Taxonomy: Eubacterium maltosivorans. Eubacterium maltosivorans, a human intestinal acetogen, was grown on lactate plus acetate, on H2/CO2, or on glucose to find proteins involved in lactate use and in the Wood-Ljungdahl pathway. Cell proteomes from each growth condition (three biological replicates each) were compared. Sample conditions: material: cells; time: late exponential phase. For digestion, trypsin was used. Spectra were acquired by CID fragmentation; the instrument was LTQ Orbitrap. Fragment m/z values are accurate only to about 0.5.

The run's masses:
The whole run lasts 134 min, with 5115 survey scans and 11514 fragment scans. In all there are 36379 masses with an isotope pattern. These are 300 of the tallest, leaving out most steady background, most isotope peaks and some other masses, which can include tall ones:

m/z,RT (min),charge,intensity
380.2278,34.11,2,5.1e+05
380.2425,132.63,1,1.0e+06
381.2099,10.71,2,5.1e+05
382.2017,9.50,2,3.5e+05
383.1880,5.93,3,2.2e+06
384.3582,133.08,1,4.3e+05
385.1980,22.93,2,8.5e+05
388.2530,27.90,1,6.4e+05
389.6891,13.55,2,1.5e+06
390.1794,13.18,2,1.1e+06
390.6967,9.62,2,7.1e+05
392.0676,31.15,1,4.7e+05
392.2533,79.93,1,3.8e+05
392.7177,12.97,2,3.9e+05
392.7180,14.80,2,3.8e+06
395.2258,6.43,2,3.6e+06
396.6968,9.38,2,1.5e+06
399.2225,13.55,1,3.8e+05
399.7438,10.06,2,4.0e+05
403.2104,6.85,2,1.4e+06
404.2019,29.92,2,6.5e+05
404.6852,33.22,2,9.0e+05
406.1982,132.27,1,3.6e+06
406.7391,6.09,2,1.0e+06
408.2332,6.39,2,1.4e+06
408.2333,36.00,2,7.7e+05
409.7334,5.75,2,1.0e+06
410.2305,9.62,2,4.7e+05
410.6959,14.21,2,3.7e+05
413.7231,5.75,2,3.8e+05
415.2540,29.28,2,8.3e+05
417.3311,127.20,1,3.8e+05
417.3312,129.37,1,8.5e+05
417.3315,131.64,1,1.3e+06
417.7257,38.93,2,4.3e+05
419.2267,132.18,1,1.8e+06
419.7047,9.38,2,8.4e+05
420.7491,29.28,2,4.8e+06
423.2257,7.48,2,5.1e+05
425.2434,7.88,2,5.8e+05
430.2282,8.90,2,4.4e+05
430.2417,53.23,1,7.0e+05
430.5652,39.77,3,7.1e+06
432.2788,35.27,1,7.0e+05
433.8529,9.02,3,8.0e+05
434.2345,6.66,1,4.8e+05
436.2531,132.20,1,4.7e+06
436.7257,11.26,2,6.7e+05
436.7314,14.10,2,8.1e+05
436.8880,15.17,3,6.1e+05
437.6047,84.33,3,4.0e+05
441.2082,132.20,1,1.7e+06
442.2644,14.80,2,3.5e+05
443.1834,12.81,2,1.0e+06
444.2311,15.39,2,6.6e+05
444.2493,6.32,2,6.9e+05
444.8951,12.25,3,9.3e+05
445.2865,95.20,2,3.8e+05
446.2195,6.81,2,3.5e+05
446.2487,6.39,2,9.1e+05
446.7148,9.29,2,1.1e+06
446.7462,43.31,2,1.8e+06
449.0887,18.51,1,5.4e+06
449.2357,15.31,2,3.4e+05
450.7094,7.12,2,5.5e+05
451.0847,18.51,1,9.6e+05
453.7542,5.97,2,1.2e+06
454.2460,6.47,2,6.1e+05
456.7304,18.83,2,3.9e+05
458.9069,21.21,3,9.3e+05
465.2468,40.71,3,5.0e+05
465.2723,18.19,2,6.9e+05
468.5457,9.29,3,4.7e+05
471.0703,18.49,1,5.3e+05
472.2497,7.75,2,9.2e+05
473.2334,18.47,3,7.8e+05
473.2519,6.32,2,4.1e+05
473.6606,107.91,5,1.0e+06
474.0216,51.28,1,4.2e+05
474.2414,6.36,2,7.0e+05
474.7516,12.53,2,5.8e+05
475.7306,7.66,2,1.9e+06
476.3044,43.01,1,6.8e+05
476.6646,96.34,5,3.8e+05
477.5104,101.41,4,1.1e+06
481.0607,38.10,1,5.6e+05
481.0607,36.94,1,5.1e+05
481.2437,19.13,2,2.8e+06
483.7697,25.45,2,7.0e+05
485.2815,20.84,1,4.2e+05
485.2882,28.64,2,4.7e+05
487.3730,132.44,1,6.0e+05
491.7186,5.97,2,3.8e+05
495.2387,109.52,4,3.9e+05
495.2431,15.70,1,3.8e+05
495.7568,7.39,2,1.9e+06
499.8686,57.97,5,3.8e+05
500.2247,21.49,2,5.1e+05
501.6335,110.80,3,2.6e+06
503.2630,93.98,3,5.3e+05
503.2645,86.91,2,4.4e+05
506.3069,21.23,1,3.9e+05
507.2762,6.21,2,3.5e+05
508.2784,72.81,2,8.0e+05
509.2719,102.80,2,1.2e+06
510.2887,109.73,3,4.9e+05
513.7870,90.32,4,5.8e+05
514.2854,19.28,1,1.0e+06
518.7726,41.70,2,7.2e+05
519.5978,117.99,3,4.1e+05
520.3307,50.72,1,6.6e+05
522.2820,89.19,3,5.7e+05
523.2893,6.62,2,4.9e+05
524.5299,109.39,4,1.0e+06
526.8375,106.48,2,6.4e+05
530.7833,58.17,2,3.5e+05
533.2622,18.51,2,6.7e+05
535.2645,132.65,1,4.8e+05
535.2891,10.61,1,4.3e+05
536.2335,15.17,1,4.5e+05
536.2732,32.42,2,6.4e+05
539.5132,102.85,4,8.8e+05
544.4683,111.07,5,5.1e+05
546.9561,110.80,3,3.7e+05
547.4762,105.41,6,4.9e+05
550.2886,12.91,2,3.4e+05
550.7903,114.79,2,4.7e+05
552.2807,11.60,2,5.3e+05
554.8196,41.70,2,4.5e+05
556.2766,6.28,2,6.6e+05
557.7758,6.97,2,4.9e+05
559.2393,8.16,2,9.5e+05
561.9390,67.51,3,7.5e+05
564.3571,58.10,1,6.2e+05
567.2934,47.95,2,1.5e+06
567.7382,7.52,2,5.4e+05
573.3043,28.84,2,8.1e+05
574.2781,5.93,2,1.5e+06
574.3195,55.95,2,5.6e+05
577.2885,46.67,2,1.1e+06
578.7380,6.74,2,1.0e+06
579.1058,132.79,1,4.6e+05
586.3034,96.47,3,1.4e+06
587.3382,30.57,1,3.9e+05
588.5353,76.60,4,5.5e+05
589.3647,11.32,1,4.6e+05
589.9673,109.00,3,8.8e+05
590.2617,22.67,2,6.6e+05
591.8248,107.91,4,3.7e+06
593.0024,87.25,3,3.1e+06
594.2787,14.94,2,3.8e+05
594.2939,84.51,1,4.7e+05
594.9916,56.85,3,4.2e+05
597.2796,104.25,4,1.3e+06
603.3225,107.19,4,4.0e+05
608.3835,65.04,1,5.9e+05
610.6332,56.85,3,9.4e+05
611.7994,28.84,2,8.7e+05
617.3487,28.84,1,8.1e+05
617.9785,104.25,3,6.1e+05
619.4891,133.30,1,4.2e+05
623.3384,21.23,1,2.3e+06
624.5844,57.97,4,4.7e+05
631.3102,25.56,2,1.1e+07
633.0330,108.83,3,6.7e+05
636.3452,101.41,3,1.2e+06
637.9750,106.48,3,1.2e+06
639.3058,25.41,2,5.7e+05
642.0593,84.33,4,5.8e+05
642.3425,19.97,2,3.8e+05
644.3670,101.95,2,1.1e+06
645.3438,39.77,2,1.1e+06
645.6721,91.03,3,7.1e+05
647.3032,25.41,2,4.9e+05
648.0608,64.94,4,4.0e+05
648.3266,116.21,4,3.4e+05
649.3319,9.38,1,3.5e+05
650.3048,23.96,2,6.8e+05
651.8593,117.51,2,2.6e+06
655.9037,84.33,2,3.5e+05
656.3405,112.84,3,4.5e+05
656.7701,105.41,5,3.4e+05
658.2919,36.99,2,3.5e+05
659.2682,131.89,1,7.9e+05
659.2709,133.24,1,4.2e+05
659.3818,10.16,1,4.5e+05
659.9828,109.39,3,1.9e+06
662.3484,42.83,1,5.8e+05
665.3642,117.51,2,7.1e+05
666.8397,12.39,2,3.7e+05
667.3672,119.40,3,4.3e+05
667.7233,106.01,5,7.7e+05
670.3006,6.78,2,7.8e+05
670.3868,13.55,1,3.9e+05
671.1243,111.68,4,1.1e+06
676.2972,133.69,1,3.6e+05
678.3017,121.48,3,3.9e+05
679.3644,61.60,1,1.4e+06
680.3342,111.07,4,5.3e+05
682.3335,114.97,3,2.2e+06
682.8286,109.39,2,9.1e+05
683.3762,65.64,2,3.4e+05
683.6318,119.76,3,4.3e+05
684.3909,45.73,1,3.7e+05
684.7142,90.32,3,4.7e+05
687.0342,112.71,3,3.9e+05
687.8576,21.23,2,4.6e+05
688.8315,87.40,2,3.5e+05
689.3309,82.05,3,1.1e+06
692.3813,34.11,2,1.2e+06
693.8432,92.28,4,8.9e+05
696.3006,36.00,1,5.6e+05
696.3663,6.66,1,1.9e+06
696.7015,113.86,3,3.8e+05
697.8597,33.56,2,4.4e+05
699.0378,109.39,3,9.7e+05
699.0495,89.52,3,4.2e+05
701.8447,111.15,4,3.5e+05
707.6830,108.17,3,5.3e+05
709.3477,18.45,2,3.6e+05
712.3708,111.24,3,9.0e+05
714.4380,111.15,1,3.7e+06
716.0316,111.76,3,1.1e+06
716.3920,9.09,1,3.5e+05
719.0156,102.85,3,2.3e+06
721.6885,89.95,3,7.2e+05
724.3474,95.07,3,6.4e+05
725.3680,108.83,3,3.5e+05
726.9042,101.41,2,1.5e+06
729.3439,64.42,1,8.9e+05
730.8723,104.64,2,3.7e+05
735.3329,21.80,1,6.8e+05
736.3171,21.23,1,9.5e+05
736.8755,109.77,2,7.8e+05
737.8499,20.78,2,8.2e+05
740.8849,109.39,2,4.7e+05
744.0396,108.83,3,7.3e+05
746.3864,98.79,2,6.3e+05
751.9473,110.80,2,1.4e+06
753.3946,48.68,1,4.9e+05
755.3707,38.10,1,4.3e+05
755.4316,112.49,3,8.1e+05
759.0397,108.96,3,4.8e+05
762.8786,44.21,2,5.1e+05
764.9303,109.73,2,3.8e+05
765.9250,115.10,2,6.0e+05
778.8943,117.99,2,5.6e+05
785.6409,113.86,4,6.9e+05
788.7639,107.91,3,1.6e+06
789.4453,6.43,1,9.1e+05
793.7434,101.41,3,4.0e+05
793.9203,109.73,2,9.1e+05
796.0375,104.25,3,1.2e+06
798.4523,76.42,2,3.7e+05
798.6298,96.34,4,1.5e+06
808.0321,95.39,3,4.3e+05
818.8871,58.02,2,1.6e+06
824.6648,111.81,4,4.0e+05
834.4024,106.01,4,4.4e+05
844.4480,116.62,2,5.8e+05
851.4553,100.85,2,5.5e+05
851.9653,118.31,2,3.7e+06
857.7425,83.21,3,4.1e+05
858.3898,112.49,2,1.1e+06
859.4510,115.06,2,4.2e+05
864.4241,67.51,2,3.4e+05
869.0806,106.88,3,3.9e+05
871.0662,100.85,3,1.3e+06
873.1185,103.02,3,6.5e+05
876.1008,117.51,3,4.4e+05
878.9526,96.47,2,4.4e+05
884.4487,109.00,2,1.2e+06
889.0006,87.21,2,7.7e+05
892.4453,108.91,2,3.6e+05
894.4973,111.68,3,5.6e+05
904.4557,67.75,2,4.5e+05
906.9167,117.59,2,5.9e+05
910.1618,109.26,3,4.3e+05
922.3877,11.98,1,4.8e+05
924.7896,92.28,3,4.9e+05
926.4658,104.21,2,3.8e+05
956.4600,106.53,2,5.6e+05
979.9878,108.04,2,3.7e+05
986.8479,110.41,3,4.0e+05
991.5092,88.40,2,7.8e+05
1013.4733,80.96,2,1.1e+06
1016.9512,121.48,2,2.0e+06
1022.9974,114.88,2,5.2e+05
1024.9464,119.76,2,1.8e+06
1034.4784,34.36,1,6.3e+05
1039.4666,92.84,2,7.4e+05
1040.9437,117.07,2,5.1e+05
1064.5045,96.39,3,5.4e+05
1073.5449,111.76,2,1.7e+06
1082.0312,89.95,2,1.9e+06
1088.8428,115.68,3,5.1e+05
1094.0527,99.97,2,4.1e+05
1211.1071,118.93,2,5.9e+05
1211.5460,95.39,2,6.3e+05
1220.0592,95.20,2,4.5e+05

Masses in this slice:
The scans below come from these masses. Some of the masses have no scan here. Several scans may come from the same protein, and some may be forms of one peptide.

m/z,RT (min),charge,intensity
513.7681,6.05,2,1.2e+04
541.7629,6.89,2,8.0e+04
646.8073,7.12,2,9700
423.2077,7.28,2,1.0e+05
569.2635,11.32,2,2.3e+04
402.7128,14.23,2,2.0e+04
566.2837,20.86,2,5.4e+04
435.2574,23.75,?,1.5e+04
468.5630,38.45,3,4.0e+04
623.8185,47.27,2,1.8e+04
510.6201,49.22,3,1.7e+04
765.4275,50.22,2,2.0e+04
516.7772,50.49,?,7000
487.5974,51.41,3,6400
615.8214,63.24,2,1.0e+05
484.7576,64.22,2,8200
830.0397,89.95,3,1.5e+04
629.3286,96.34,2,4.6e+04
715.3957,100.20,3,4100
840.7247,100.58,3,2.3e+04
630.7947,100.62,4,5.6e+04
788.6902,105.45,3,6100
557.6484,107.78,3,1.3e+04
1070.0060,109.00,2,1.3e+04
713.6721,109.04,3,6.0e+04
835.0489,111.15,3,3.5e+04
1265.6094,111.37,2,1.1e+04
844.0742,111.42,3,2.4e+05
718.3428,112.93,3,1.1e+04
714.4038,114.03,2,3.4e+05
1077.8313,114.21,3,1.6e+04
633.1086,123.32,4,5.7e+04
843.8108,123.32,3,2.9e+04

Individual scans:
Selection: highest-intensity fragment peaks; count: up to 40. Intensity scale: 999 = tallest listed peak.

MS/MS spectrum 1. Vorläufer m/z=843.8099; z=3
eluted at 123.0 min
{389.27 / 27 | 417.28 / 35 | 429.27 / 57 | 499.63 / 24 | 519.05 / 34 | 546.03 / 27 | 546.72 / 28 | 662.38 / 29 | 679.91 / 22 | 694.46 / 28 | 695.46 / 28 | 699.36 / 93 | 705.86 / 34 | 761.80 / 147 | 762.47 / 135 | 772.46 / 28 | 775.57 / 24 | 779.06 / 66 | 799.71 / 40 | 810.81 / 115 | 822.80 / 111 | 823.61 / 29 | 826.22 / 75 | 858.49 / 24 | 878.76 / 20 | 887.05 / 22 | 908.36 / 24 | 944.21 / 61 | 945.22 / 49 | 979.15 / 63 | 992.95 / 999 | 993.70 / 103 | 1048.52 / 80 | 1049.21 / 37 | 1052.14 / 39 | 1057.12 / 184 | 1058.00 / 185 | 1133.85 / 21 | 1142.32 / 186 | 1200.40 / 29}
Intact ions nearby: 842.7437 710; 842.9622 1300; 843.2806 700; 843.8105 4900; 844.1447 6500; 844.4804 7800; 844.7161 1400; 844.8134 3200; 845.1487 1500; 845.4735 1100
Best match: VFGIEPNEPVVHEVVVALLANKR (high)
Protein: Large ribosomal subunit protein uL4 (rplD, A0A4P9C855)
Peak annotations:
992.95	y18++
1142.32	y21++
1057.12	y19++ or b20++
761.80	y21+++
810.81	y22+++
822.80	y15++
944.21	y17++
887.05	y16++

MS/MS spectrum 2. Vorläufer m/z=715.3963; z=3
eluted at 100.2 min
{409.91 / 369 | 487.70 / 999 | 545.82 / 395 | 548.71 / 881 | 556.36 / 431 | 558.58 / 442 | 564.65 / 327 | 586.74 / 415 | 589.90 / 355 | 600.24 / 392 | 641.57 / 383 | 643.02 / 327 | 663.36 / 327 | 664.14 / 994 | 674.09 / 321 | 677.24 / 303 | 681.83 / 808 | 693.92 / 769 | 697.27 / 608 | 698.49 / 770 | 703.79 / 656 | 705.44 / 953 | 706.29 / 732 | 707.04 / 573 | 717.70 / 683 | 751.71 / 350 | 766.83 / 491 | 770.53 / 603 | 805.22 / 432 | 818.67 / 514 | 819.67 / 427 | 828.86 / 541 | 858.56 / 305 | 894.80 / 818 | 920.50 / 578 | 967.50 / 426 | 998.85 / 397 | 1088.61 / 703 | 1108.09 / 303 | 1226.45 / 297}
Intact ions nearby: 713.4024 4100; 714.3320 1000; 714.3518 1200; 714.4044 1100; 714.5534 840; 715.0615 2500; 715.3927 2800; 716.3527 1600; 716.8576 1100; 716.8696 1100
Best match: AGTSRSPLWVGGGVIFAPKSR picked at isotope +1 (high)
Protein: Large ribosomal subunit protein uL4 (rplD, A0A4P9C855)
Peak annotations:
705.44	y6
1088.61	y11
770.53	b8
818.67	y7
558.58	y5
663.36	b14++
1226.45	b13

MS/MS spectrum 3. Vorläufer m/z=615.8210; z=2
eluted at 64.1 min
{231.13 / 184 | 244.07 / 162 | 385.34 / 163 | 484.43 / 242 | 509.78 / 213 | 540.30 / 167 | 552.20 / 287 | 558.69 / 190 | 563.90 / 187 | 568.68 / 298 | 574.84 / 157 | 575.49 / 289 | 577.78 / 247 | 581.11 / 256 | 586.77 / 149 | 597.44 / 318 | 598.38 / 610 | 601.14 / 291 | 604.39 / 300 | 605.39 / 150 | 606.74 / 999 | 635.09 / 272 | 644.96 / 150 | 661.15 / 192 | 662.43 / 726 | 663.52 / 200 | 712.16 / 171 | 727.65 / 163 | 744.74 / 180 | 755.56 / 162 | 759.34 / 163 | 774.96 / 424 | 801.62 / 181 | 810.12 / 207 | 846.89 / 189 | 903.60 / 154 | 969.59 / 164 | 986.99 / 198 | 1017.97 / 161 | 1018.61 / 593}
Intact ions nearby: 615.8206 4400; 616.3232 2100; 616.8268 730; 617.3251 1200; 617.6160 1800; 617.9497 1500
Best match: VLDQLTMDAPK (very high)
Protein: Large ribosomal subunit protein uL4 (rplD, A0A4P9C855)
Peak annotations:
606.74	precursor-H2O++
662.43	y6
1018.61	y9
509.78	y9++
663.52	y6 13C
801.62	b7
969.59	b9-H2O
244.07	y2
903.60	y8

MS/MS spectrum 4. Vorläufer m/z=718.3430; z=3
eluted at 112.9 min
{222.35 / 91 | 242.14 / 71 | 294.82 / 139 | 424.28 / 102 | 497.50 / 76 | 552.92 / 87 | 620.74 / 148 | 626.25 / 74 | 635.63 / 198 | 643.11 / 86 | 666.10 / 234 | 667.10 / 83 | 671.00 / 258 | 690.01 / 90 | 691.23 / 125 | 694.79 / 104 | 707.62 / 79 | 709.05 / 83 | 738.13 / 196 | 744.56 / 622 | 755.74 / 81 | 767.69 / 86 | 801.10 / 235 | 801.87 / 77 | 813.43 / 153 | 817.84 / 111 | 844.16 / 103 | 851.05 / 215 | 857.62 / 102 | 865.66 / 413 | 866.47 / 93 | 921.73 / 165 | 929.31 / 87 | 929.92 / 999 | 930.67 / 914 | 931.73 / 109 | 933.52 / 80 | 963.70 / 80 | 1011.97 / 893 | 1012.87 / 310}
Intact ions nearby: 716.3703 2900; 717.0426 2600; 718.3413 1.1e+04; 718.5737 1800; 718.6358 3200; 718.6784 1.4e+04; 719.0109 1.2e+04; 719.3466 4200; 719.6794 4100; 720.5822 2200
Best match: MYEEIFAGIGQTAEEHLSK (high)
Protein: GTP cyclohydrolase 1 (folE, A0A4P9C6U5)
Peak annotations:
929.92	y17++
1011.97	y18++
744.56	y14++
865.66	y16++
671.00	y13++ or b12++
801.10	y15++
666.10	b5
635.63	y12++
813.43	y7 or b6
620.74	b11++ or y17+++
424.28	b3 or y12+++
667.10	b5 13C
626.25	y12-H2O++

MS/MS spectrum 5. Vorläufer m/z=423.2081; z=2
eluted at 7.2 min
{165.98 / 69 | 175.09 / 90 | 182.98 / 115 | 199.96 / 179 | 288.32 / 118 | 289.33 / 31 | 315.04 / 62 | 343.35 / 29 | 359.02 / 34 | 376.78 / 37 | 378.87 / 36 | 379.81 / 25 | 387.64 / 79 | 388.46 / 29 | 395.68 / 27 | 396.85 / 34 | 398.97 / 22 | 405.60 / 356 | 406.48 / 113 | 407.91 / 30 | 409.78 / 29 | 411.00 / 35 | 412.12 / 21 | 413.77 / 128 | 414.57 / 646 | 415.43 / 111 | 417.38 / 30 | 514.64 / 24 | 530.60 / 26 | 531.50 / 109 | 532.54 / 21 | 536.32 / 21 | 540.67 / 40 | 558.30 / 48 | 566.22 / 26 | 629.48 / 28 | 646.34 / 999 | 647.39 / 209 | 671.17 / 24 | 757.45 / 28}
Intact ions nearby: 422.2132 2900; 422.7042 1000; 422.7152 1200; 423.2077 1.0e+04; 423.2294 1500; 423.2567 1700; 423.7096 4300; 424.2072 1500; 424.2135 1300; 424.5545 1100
Best match: AQDNELR (very high)
Protein: Large ribosomal subunit protein uL4 (rplD, A0A4P9C855)
Peak annotations:
646.34	y5
414.57	precursor-H2O++
647.39	y5 13C
199.96	b2
288.32	y2
182.98	b2-NH3
531.50	y4
175.09	y1
558.30	b5
417.38	y3
757.45	y6-NH3
532.54	y4 13C

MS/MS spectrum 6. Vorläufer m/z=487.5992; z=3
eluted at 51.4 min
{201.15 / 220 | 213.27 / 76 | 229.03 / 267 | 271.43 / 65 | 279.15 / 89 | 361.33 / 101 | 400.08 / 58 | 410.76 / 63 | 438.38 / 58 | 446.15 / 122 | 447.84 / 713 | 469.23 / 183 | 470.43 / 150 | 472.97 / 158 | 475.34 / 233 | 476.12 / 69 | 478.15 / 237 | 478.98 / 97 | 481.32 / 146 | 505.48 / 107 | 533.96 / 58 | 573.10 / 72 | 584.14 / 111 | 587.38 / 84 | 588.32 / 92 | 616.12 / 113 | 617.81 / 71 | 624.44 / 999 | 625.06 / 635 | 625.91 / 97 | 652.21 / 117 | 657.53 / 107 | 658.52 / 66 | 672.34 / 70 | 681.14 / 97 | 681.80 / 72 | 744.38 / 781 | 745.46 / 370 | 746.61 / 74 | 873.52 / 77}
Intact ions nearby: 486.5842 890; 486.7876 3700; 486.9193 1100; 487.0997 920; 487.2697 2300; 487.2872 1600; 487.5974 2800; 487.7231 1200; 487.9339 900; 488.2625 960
Best match: VLDQLTMDAPKTK picked at isotope +1 (moderate)
Protein: Large ribosomal subunit protein uL4 (rplD, A0A4P9C855), if the peptide is right
Peak annotations:
624.44	y11++
481.32	precursor-H2O+++
446.15	y8++
657.53	b12++
681.14	y12++
873.52	y8-H2O
213.27	b2
533.96	b10-H2O++

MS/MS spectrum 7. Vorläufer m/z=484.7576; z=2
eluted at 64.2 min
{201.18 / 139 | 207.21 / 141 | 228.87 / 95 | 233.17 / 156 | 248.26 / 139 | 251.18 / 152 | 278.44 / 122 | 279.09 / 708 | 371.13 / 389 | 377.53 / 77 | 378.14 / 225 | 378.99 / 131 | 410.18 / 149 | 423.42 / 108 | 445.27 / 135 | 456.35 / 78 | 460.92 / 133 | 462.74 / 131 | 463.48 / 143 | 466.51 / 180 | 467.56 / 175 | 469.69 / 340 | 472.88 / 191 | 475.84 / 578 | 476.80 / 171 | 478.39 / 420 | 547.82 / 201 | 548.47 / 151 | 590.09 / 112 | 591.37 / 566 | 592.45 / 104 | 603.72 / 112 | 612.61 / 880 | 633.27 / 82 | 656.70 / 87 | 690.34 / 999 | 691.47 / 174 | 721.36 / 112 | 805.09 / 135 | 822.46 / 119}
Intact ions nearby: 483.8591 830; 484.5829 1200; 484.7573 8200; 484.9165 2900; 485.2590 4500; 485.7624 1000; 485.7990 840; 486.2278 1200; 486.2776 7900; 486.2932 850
Best match: YDVLVMTK (very high)
Protein: Large ribosomal subunit protein uL4 (rplD, A0A4P9C855)
Peak annotations:
690.34	y6
279.09	b2
475.84	precursor-H2O++
591.37	y5
478.39	y4
378.14	b3
691.47	y6 13C
251.18	a2
248.26	y2
822.46	b7
721.36	b6
592.45	y5 13C

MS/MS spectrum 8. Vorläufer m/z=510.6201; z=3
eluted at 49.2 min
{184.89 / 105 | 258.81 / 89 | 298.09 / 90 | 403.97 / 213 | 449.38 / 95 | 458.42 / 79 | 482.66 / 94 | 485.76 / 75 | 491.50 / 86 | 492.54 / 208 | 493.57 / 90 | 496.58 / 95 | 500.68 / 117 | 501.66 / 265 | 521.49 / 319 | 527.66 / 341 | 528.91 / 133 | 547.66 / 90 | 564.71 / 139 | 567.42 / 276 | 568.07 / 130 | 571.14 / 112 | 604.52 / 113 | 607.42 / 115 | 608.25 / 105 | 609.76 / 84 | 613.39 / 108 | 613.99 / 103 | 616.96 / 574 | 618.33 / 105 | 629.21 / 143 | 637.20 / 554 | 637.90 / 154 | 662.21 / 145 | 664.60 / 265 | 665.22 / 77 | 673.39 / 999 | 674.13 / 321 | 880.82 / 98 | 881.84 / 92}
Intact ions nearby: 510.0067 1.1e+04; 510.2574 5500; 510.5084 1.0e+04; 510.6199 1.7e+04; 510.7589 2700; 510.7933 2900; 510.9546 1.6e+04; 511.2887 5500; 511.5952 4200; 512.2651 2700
Best match: ALIVTAEKDDTVVR (high)
Protein: Large ribosomal subunit protein uL4 (rplD, A0A4P9C855)
Peak annotations:
673.39	y12++
616.96	y11++
567.42	y10++
629.21	b12++
449.38	y12+++
298.09	b3
665.22	y12-NH3++

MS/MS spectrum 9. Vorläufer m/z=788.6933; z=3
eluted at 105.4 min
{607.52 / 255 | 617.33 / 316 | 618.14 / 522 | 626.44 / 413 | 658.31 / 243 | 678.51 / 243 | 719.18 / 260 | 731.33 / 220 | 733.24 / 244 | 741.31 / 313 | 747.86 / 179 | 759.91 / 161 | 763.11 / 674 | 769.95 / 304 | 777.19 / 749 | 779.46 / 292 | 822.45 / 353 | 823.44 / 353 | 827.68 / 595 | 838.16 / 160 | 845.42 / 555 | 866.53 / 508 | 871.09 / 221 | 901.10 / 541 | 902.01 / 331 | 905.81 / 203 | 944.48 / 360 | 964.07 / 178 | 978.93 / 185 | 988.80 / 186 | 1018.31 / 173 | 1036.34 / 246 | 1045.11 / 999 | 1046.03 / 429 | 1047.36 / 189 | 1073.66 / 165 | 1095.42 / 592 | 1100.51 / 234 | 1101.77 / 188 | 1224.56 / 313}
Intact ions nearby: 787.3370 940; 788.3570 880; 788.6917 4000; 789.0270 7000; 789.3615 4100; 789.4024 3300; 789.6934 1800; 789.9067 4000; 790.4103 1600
Best match: QFGGC(pam)FESADQKEGMAAFLEK (very high)
Protein: short-chain-enoyl-CoA hydratase (CPZ25_015200, A0A4P9CAJ7)
Peak annotations:
1045.11	y19++ or b19++
763.11	y14++
827.68	y15++
901.10	y16++
866.53	y8
626.44	y11++
822.45	b7-H2O
607.52	y5
1036.34	b19-H2O++ or y19-H2O++
678.51	y6
988.80	b18++

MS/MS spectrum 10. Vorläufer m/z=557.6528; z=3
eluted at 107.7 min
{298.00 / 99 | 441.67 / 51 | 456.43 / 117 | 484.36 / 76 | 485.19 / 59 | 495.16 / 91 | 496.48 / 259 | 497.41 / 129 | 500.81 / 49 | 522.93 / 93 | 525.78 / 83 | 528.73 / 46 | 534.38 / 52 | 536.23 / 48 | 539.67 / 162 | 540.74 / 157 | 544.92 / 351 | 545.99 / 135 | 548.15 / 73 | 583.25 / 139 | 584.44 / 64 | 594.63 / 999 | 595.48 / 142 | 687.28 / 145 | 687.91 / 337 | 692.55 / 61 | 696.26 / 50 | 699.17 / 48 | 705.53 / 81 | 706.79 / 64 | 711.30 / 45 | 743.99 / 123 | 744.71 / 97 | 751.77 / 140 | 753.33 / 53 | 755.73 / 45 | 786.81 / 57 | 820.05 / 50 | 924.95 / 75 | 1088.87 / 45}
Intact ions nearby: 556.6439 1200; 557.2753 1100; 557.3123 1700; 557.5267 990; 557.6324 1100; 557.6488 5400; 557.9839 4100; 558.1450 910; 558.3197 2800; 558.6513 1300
Best match: SPLWVGGGVIFAPKSR (high)
Protein: Large ribosomal subunit protein uL4 (rplD, A0A4P9C855)
Peak annotations:
594.63	y12++
544.92	y11++
496.48	y14+++
687.28	y13++ or y6-H2O
583.25	b5
743.99	y14++
298.00	b3
705.53	y6 or b14++
484.36	b4
584.44	b5 13C
528.73	y15+++

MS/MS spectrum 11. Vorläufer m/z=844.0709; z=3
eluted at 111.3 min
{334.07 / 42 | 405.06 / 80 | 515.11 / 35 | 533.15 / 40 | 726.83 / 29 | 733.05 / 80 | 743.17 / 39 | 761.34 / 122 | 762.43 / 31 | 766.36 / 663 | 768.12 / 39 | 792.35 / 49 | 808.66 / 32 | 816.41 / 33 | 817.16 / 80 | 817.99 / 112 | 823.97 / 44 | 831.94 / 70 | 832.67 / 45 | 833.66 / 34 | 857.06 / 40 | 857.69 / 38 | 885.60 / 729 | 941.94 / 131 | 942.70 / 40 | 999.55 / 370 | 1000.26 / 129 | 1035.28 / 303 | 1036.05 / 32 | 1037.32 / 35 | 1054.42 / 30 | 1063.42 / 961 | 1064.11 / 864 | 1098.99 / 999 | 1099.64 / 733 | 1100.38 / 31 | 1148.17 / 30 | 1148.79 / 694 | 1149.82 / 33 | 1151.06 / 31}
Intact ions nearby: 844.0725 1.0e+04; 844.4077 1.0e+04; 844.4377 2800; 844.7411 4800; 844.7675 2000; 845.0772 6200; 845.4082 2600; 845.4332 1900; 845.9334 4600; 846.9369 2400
Best match: SFVAGADIGEMSSLTQAEGEAFGKK (high)
Protein: short-chain-enoyl-CoA hydratase (CPZ25_015200, A0A4P9CAJ7)
Peak annotations:
1098.99	y22++
1063.42	y21++
885.60	y17++
1148.79	y23++
766.36	y23+++
999.55	y19++
1035.28	y20++
941.94	y18++
761.34	b8
733.05	y22+++
405.06	b4
792.35	y15++
334.07	b3
857.06	y16++
743.17	b8-H2O
515.11	b6-H2O
762.43	b8 13C
1054.42	y21-H2O++
726.83	y14++

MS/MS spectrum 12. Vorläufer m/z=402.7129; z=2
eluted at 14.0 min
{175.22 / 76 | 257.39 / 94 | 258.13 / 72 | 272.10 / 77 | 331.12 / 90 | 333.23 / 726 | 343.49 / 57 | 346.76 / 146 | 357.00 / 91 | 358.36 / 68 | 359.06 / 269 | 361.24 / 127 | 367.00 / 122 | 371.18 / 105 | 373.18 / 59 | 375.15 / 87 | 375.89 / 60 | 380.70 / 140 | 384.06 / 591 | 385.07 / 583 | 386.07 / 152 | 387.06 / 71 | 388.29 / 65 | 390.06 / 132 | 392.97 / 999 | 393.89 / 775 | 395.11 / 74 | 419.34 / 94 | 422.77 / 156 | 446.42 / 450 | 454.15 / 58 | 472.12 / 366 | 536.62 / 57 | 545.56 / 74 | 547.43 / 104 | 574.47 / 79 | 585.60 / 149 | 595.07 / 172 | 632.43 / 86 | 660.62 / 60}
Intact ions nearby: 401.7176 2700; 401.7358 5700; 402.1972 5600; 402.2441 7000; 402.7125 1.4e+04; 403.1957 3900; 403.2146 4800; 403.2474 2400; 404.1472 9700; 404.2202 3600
Best match: GSDVLGTR (moderate)
Protein: Aspartyl/glutamyl-tRNA(Asn/Gln) amidotransferase subunit B (gatB, A0A4P9CBZ1), if the peptide is right
Peak annotations:
333.23	y3
446.42	y4
472.12	b5
359.06	b4
331.12	a4 or y6++
175.22	y1
258.13	y2-H2O
454.15	b5-H2O

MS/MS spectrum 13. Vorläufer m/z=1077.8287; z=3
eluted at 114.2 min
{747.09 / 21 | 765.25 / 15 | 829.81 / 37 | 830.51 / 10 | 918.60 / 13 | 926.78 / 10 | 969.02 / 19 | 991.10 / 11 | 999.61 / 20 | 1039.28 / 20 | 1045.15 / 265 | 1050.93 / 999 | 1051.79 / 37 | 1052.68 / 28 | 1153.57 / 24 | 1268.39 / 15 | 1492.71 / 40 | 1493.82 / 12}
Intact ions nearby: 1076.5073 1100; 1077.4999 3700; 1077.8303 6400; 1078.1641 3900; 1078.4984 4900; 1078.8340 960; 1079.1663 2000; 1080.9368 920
Best match: WAEALREMSGRLEEM(ox)PGEEGYPAYLSSR picked at isotope +1 (low); else WAEALREM(ox)SGRLEEMPGEEGYPAYLSSR picked at isotope +1 (very low)
Protein: V-type ATP synthase alpha chain (atpA, A0A4P9CF48), if the peptide is right
Peak annotations (first sequence):
1050.93	y18++
1045.15	b18++

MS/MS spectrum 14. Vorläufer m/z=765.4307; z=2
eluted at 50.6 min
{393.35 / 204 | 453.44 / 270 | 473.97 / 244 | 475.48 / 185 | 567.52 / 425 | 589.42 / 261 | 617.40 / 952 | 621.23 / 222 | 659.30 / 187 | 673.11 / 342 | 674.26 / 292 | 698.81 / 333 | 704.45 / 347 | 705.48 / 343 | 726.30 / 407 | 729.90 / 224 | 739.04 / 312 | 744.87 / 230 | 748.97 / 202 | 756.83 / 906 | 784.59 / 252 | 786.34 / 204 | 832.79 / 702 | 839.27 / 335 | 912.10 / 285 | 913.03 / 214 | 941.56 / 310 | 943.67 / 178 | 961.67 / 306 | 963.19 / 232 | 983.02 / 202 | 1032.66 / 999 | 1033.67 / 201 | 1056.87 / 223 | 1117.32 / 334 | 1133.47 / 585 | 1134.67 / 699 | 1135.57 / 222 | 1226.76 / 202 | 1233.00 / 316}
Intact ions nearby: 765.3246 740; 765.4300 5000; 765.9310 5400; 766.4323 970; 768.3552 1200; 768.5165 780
Best match: ALIVTAEKDDTVVR (very high)
Protein: Large ribosomal subunit protein uL4 (rplD, A0A4P9C855)
Peak annotations:
1032.66	y9
756.83	precursor-H2O++
832.79	y7
1133.47	y10
567.52	y10++
704.45	y6
1233.00	y11
941.56	b9
961.67	y8
589.42	y5
729.90	y13++
1056.87	b10
1033.67	y9 13C
943.67	y8-H2O

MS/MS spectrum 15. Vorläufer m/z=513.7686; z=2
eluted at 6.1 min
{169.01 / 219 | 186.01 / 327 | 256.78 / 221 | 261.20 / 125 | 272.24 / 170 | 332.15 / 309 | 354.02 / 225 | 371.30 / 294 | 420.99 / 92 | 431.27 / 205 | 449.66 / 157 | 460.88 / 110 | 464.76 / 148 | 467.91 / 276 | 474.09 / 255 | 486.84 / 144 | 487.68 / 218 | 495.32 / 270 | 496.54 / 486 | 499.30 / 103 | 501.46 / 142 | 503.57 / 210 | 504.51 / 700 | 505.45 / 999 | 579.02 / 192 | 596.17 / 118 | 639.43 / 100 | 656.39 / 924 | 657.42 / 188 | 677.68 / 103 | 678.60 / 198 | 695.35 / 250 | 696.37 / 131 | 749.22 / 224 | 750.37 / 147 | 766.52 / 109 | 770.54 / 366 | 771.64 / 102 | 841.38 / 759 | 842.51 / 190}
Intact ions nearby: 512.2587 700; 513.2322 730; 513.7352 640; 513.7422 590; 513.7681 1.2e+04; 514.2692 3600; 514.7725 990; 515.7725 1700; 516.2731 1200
Best match: GQANPQVANK (very high)
Protein: Aspartyl/glutamyl-tRNA(Asn/Gln) amidotransferase subunit B (gatB, A0A4P9CBZ1)
Peak annotations:
656.39	y6
841.38	y8
504.51	precursor-H2O++
770.54	y7
186.01	b2
332.15	y3
371.30	b4
695.35	b7
354.02	b4-NH3
169.01	b2-NH3
431.27	y4
842.51	y8 13C
657.42	y6 13C
696.37	b7 13C
261.20	y2
596.17	b6
766.52	b8
771.64	y7 13C

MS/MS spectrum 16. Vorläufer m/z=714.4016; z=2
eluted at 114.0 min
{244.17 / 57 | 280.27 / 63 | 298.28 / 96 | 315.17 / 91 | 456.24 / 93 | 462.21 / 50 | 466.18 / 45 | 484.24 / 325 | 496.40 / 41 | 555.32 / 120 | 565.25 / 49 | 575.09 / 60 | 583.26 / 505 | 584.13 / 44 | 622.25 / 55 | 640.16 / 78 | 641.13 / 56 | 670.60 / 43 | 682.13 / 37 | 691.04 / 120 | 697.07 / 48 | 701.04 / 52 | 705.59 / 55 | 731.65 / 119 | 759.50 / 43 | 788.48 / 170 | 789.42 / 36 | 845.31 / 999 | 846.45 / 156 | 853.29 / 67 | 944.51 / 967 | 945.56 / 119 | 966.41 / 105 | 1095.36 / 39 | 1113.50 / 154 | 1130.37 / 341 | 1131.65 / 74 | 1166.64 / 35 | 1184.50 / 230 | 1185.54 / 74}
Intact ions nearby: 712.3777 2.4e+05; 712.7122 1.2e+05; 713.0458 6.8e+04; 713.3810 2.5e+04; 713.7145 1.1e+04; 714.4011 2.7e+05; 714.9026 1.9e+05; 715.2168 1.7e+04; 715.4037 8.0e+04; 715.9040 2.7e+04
Relative to scan 10, this peptide measures about 243.15 Da lighter. The peaks in common include that scan's b3, b4 and b5.
Best match: SPLWVGGGVIFAPK (very high)
Protein: Large ribosomal subunit protein uL4 (rplD, A0A4P9C855)
Peak annotations:
845.31	y9
944.51	y10
583.26	b5
1130.37	y11
484.24	b4
1184.50	b12
788.48	y8
846.45	y9 13C
1113.50	b11
555.32	a5
945.56	y10 13C
731.65	y7
966.41	b10
298.28	b3
456.24	a4
315.17	y3
640.16	b6
1185.54	b12 13C
853.29	b9
280.27	b3-H2O
575.09	y5
244.17	y2
462.21	y4
565.25	b5-H2O
466.18	b4-H2O
584.13	b5 13C
789.42	y8 13C
1166.64	b12-H2O

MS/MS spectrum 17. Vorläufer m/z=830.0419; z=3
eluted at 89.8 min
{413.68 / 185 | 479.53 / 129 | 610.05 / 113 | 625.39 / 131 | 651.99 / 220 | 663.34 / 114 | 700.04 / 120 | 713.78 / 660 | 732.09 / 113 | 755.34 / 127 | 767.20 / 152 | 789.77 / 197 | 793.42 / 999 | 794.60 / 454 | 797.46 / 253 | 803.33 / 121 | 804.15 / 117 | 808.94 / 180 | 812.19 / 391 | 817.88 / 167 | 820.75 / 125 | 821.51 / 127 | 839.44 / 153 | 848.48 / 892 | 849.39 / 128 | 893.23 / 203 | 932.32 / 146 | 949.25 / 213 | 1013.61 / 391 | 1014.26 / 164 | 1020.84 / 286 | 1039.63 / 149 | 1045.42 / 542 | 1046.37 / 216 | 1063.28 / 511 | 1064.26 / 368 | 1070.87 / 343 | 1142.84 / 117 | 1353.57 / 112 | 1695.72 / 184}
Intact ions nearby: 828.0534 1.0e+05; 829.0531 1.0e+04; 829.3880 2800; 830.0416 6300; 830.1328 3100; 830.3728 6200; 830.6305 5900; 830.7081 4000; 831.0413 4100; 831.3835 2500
Best match: EMSGRLEEMPGEEGYPAYLSSR (high)
Protein: V-type ATP synthase alpha chain (atpA, A0A4P9CF48)
Peak annotations:
793.42	y7
848.48	b15++
713.78	y13++
1045.42	b9-H2O
1063.28	b9
794.60	y7 13C
1013.61	y9
1064.26	b9 13C
1070.87	y19++ or b19++
1046.37	b9-H2O 13C
1695.72	b15
1014.26	b18++
839.44	b15-H2O++
767.20	b14++
932.32	b8 or b17++
625.39	y5
803.33	b7

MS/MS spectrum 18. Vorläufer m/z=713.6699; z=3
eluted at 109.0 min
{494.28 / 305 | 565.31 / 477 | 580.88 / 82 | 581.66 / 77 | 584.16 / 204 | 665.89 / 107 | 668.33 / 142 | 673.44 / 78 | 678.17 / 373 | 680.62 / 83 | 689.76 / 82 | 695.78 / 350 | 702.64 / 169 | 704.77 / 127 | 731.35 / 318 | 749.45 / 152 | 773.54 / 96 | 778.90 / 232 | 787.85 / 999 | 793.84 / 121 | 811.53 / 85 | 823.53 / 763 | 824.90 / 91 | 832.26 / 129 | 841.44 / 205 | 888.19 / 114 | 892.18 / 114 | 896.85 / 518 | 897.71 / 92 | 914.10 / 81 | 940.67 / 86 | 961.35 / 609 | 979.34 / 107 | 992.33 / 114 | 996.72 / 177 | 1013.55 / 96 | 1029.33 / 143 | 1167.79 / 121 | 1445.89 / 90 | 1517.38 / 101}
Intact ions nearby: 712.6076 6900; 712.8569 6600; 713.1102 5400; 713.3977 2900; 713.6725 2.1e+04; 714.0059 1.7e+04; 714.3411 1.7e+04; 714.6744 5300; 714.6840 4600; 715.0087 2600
Best match: KAINDGLEMGMDDAIAFEAK (very high)
Protein: short-chain-enoyl-CoA hydratase (CPZ25_015200, A0A4P9CAJ7)
Peak annotations:
787.85	b15++
823.53	b16++
961.35	b18++
896.85	b17++
565.31	y5
678.17	y6
695.78	b13++
731.35	b14++
494.28	y4
778.90	b15-H2O++
841.44	b8
584.16	y11++
749.45	y7
1029.33	b10
888.19	b17-H2O++
979.34	y9
580.88	b11++
914.10	y17++

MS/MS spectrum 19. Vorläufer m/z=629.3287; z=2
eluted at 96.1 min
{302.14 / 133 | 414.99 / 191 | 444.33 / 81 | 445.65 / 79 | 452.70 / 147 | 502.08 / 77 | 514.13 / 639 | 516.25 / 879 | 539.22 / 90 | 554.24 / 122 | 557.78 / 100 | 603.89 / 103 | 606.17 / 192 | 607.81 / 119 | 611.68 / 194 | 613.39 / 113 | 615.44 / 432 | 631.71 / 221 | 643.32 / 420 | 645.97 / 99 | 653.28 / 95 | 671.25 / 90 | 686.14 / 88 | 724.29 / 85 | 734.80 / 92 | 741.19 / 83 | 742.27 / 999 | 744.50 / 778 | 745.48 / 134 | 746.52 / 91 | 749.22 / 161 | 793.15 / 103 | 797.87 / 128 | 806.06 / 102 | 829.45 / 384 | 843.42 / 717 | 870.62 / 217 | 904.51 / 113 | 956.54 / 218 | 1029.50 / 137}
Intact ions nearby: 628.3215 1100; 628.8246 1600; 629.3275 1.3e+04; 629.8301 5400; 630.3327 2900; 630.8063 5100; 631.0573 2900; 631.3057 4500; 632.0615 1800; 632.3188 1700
Best match: DGEIVEVPMLR (very high)
Protein: V-type ATP synthase alpha chain (atpA, A0A4P9CF48)
Peak annotations:
742.27	b7
516.25	y4
744.50	y6
843.42	y7
514.13	b5
615.44	y5
643.32	b6
956.54	y8
414.99	b4
745.48	y6 13C
302.14	b3
724.29	b7-H2O

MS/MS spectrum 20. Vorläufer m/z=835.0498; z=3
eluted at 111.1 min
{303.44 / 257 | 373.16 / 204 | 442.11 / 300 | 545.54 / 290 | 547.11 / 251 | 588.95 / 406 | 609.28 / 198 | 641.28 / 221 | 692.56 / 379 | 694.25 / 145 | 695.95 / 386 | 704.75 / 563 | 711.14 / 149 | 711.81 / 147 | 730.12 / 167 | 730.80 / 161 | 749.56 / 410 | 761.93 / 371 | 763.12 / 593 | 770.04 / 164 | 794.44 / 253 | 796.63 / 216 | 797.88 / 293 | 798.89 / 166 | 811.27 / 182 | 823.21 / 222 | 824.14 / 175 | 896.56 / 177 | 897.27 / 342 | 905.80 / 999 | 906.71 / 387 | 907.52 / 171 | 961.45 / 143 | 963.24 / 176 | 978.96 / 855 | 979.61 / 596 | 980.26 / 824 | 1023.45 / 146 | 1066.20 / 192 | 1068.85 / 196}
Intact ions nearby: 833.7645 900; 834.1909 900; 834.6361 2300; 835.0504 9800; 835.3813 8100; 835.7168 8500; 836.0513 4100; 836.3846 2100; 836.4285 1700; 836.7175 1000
Best match: (pyro)-QFGGC(pam)FESADQKEGMAAFLEKR (very high)
Protein: short-chain-enoyl-CoA hydratase (CPZ25_015200, A0A4P9CAJ7)
Peak annotations:
905.80	y16++
978.96	y17++
980.26	b18++
704.75	y12++
692.56	y5
761.93	y13++
797.88	y14++
545.54	y4
303.44	y2
547.11	b5
823.21	b7
373.16	b4
1066.20	y18++
896.56	y16-H2O++
963.24	b9-H2O
730.12	y19+++
770.04	b14++
711.14	y18+++
694.25	b6

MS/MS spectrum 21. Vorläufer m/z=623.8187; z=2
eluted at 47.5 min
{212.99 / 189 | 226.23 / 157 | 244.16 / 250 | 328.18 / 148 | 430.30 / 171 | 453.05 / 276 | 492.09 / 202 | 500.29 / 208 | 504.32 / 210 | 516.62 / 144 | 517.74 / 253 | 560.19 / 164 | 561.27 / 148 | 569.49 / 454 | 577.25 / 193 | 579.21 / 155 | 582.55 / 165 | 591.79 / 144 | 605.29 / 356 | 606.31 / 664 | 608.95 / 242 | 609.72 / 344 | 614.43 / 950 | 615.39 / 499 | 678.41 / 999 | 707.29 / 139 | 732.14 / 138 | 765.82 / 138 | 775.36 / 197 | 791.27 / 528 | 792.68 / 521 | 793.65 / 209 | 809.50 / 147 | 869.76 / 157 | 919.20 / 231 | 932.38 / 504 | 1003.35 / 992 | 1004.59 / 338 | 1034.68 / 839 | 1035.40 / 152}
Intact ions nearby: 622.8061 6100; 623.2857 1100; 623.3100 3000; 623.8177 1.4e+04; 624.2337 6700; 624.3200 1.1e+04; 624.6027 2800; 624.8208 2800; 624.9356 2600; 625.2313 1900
Relative to scan 3, this peptide measures about 16.00 Da heavier. Recurring here: scan 3's y2. Shifted by that mass, divided by the ion's charge: that scan's y6 to 678.41, y8 to 919.20, y9 to 1034.68, y9++ to 517.74.
Best match: VLDQLTM(ox)DAPK (very high)
Protein: Large ribosomal subunit protein uL4 (rplD, A0A4P9C855)
Peak annotations:
678.41	y6
1003.35	b9
614.43	precursor-H2O++
1034.68	y9
791.27	y7
932.38	b8
569.49	b5
517.74	y9++
244.16	y2
919.20	y8
577.25	y5
212.99	b2
430.30	y4
560.19	y5-NH3
226.23	y2-H2O
328.18	b3

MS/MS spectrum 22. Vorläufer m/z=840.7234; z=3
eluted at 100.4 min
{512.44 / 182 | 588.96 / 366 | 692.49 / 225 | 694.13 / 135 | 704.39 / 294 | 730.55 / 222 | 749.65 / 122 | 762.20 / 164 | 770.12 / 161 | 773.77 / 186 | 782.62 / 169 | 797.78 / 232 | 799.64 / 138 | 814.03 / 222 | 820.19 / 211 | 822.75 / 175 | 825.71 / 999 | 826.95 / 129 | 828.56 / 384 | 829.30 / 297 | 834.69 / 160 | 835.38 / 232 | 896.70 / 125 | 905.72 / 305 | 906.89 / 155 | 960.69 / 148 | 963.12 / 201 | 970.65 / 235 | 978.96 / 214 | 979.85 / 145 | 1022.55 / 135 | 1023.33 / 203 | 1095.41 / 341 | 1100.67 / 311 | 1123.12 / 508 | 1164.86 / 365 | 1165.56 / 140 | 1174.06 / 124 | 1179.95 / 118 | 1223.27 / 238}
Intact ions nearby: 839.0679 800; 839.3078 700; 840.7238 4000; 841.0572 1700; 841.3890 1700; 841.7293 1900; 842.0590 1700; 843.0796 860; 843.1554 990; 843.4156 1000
Compared with scan 20, the neutral mass is about 17.02 Da heavier. Shared peaks include that scan's y5, y12++, y13++, y14++, y16++ and y17++.
Best match: QFGGC(pam)FESADQKEGMAAFLEKR (high)
Protein: short-chain-enoyl-CoA hydratase (CPZ25_015200, A0A4P9CAJ7)
Peak annotations:
1123.12	y20++
1095.41	b10-H2O
1100.67	b20-H2O++
905.72	y16++
704.39	y12++
797.78	y14++
692.49	y5
978.96	y17++
762.20	y13++
1022.55	y9

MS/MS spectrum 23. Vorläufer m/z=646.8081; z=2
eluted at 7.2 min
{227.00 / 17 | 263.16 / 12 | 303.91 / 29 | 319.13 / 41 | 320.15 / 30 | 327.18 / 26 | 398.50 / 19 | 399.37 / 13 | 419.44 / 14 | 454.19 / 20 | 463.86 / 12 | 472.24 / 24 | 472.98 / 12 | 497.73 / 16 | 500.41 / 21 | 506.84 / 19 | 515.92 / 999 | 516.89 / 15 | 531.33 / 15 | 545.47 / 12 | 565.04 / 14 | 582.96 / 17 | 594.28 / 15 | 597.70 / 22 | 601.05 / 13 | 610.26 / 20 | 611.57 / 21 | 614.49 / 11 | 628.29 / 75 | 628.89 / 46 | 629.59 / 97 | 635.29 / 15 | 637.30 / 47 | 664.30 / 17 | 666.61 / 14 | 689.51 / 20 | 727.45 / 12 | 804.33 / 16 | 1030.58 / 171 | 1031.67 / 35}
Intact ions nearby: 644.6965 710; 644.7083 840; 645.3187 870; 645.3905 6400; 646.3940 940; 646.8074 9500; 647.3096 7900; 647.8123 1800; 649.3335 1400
Best match: YVPEDQKEER (moderate)
Protein: V-type ATP synthase alpha chain (atpA, A0A4P9CF48), if the peptide is right
Peak annotations:
515.92	y8++
1030.58	y8
1031.67	y8 13C
472.24	b4-NH3
689.51	y5

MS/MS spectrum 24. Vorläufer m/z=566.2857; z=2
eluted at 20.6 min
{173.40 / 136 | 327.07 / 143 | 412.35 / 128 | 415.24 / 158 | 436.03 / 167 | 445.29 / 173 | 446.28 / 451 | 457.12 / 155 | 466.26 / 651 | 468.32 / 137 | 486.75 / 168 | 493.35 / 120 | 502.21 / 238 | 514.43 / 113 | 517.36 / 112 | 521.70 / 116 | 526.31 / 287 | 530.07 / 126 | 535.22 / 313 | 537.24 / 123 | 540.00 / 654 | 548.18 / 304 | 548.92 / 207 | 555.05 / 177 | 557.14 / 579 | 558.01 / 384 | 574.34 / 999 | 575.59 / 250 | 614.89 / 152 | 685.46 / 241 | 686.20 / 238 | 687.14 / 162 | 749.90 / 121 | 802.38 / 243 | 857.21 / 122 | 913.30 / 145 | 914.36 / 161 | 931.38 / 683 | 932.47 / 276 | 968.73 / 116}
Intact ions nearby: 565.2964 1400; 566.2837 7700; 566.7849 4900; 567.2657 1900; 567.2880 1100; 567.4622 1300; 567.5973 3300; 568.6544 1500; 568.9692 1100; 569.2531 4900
Best match: SIEDIGAGNQK (very high)
Protein: Aspartyl/glutamyl-tRNA(Asn/Gln) amidotransferase subunit B (gatB, A0A4P9CBZ1)
Peak annotations:
574.34	y6
931.38	y9
466.26	y9++
557.14	precursor-H2O++
446.28	y4
932.47	y9 13C
802.38	y8
686.20	b7
445.29	b4
914.36	y9-NH3
857.21	b9
517.36	y5

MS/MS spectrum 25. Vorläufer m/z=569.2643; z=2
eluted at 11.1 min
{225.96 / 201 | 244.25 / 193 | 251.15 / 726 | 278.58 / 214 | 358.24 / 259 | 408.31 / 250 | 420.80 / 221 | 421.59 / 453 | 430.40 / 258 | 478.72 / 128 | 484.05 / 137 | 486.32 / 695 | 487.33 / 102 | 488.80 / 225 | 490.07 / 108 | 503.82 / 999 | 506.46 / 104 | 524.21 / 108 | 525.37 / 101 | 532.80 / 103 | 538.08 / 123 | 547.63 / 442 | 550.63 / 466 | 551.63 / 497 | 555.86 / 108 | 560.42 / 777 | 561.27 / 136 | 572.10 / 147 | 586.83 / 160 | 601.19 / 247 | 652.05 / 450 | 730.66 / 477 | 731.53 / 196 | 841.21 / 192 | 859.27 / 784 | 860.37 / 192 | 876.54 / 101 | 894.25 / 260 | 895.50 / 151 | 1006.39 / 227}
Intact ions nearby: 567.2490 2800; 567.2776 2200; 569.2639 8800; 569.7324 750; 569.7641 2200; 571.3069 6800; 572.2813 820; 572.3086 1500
Best match: MFEEDKNPK (very high)
Protein: Aspartyl/glutamyl-tRNA(Asn/Gln) amidotransferase subunit B (gatB, A0A4P9CBZ1)
Peak annotations:
503.82	y8++
859.27	y7
560.42	precursor-H2O++
251.15	a2
486.32	y4
730.66	y6
652.05	b5
894.25	b7
358.24	y3
430.40	y7++
408.31	b3
601.19	y5
1006.39	y8
731.53	y6 13C
244.25	y2
860.37	y7 13C
487.33	y4 13C

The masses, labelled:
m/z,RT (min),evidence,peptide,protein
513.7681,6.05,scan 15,GQANPQVANK,gatB
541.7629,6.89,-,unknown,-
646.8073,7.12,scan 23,YVPEDQKEER (uncertain),"atpA, if the peptide is right"
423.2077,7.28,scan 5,AQDNELR,rplD
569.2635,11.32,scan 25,MFEEDKNPK,gatB
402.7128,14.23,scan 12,GSDVLGTR (uncertain),"gatB, if the peptide is right"
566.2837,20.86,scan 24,SIEDIGAGNQK,gatB
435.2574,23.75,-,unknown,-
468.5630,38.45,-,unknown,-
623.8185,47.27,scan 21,VLDQLTM(ox)DAPK,rplD
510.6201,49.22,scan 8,ALIVTAEKDDTVVR,rplD
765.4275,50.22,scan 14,ALIVTAEKDDTVVR,rplD
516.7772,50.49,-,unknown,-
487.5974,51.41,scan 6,VLDQLTMDAPKTK picked at isotope +1 (uncertain),"rplD, if the peptide is right"
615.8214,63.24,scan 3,VLDQLTMDAPK,rplD
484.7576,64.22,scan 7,YDVLVMTK,rplD
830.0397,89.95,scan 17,EMSGRLEEMPGEEGYPAYLSSR,atpA
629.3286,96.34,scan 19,DGEIVEVPMLR,atpA
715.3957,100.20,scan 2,AGTSRSPLWVGGGVIFAPKSR picked at isotope +1,rplD
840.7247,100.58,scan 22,QFGGC(pam)FESADQKEGMAAFLEKR,short-chain-enoyl-CoA hydratase (A0A4P9CAJ7)
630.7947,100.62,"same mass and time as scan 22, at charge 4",QFGGC(pam)FESADQKEGMAAFLEKR,short-chain-enoyl-CoA hydratase (A0A4P9CAJ7)
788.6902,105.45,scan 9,QFGGC(pam)FESADQKEGMAAFLEK,short-chain-enoyl-CoA hydratase (A0A4P9CAJ7)
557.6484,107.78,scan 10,SPLWVGGGVIFAPKSR,rplD
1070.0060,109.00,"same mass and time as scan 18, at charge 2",KAINDGLEMGMDDAIAFEAK,short-chain-enoyl-CoA hydratase (A0A4P9CAJ7)
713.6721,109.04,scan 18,KAINDGLEMGMDDAIAFEAK,short-chain-enoyl-CoA hydratase (A0A4P9CAJ7)
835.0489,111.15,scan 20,(pyro)-QFGGC(pam)FESADQKEGMAAFLEKR,short-chain-enoyl-CoA hydratase (A0A4P9CAJ7)
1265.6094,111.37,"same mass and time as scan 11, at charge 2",SFVAGADIGEMSSLTQAEGEAFGKK,short-chain-enoyl-CoA hydratase (A0A4P9CAJ7)
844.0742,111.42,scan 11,SFVAGADIGEMSSLTQAEGEAFGKK,short-chain-enoyl-CoA hydratase (A0A4P9CAJ7)
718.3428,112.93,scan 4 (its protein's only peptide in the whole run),MYEEIFAGIGQTAEEHLSK,folE (rests on one peptide)
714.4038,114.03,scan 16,SPLWVGGGVIFAPK,rplD
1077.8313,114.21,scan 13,WAEALREMSGRLEEM(ox)PGEEGYPAYLSSR picked at isotope +1 (uncertain),"atpA, if the peptide is right"
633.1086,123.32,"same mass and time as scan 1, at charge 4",VFGIEPNEPVVHEVVVALLANKR,rplD
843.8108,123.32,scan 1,VFGIEPNEPVVHEVVVALLANKR,rplD

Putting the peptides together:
- Scans 1, 2, 3, 5, 7, 8, 10, 14, 16 and 21: 8 peptides of Large ribosomal subunit protein uL4 (rplD, A0A4P9C855). These scans cover residues 23-45, 75-95, 118-135, 151-164 and 188-195 of its 206 residues. Scan 6 may belong here too.
- Scans 9, 11, 18, 20 and 22: 4 peptides of short-chain-enoyl-CoA hydratase (CPZ25_015200, A0A4P9CAJ7). These scans cover residues 58-82 and 209-250 of its 258 residues.
- Scans 15, 24 and 25: 3 peptides of Aspartyl/glutamyl-tRNA(Asn/Gln) amidotransferase subunit B (gatB, A0A4P9CBZ1). These scans cover residues 394-402, 433-443 and 458-467 of its 479 residues. Scan 12 may belong here too.
- Scans 17 and 19: 2 peptides of V-type ATP synthase alpha chain (atpA, A0A4P9CF48). These scans cover residues 180-190 and 341-362 of its 592 residues. Scans 13 and 23 may belong here too.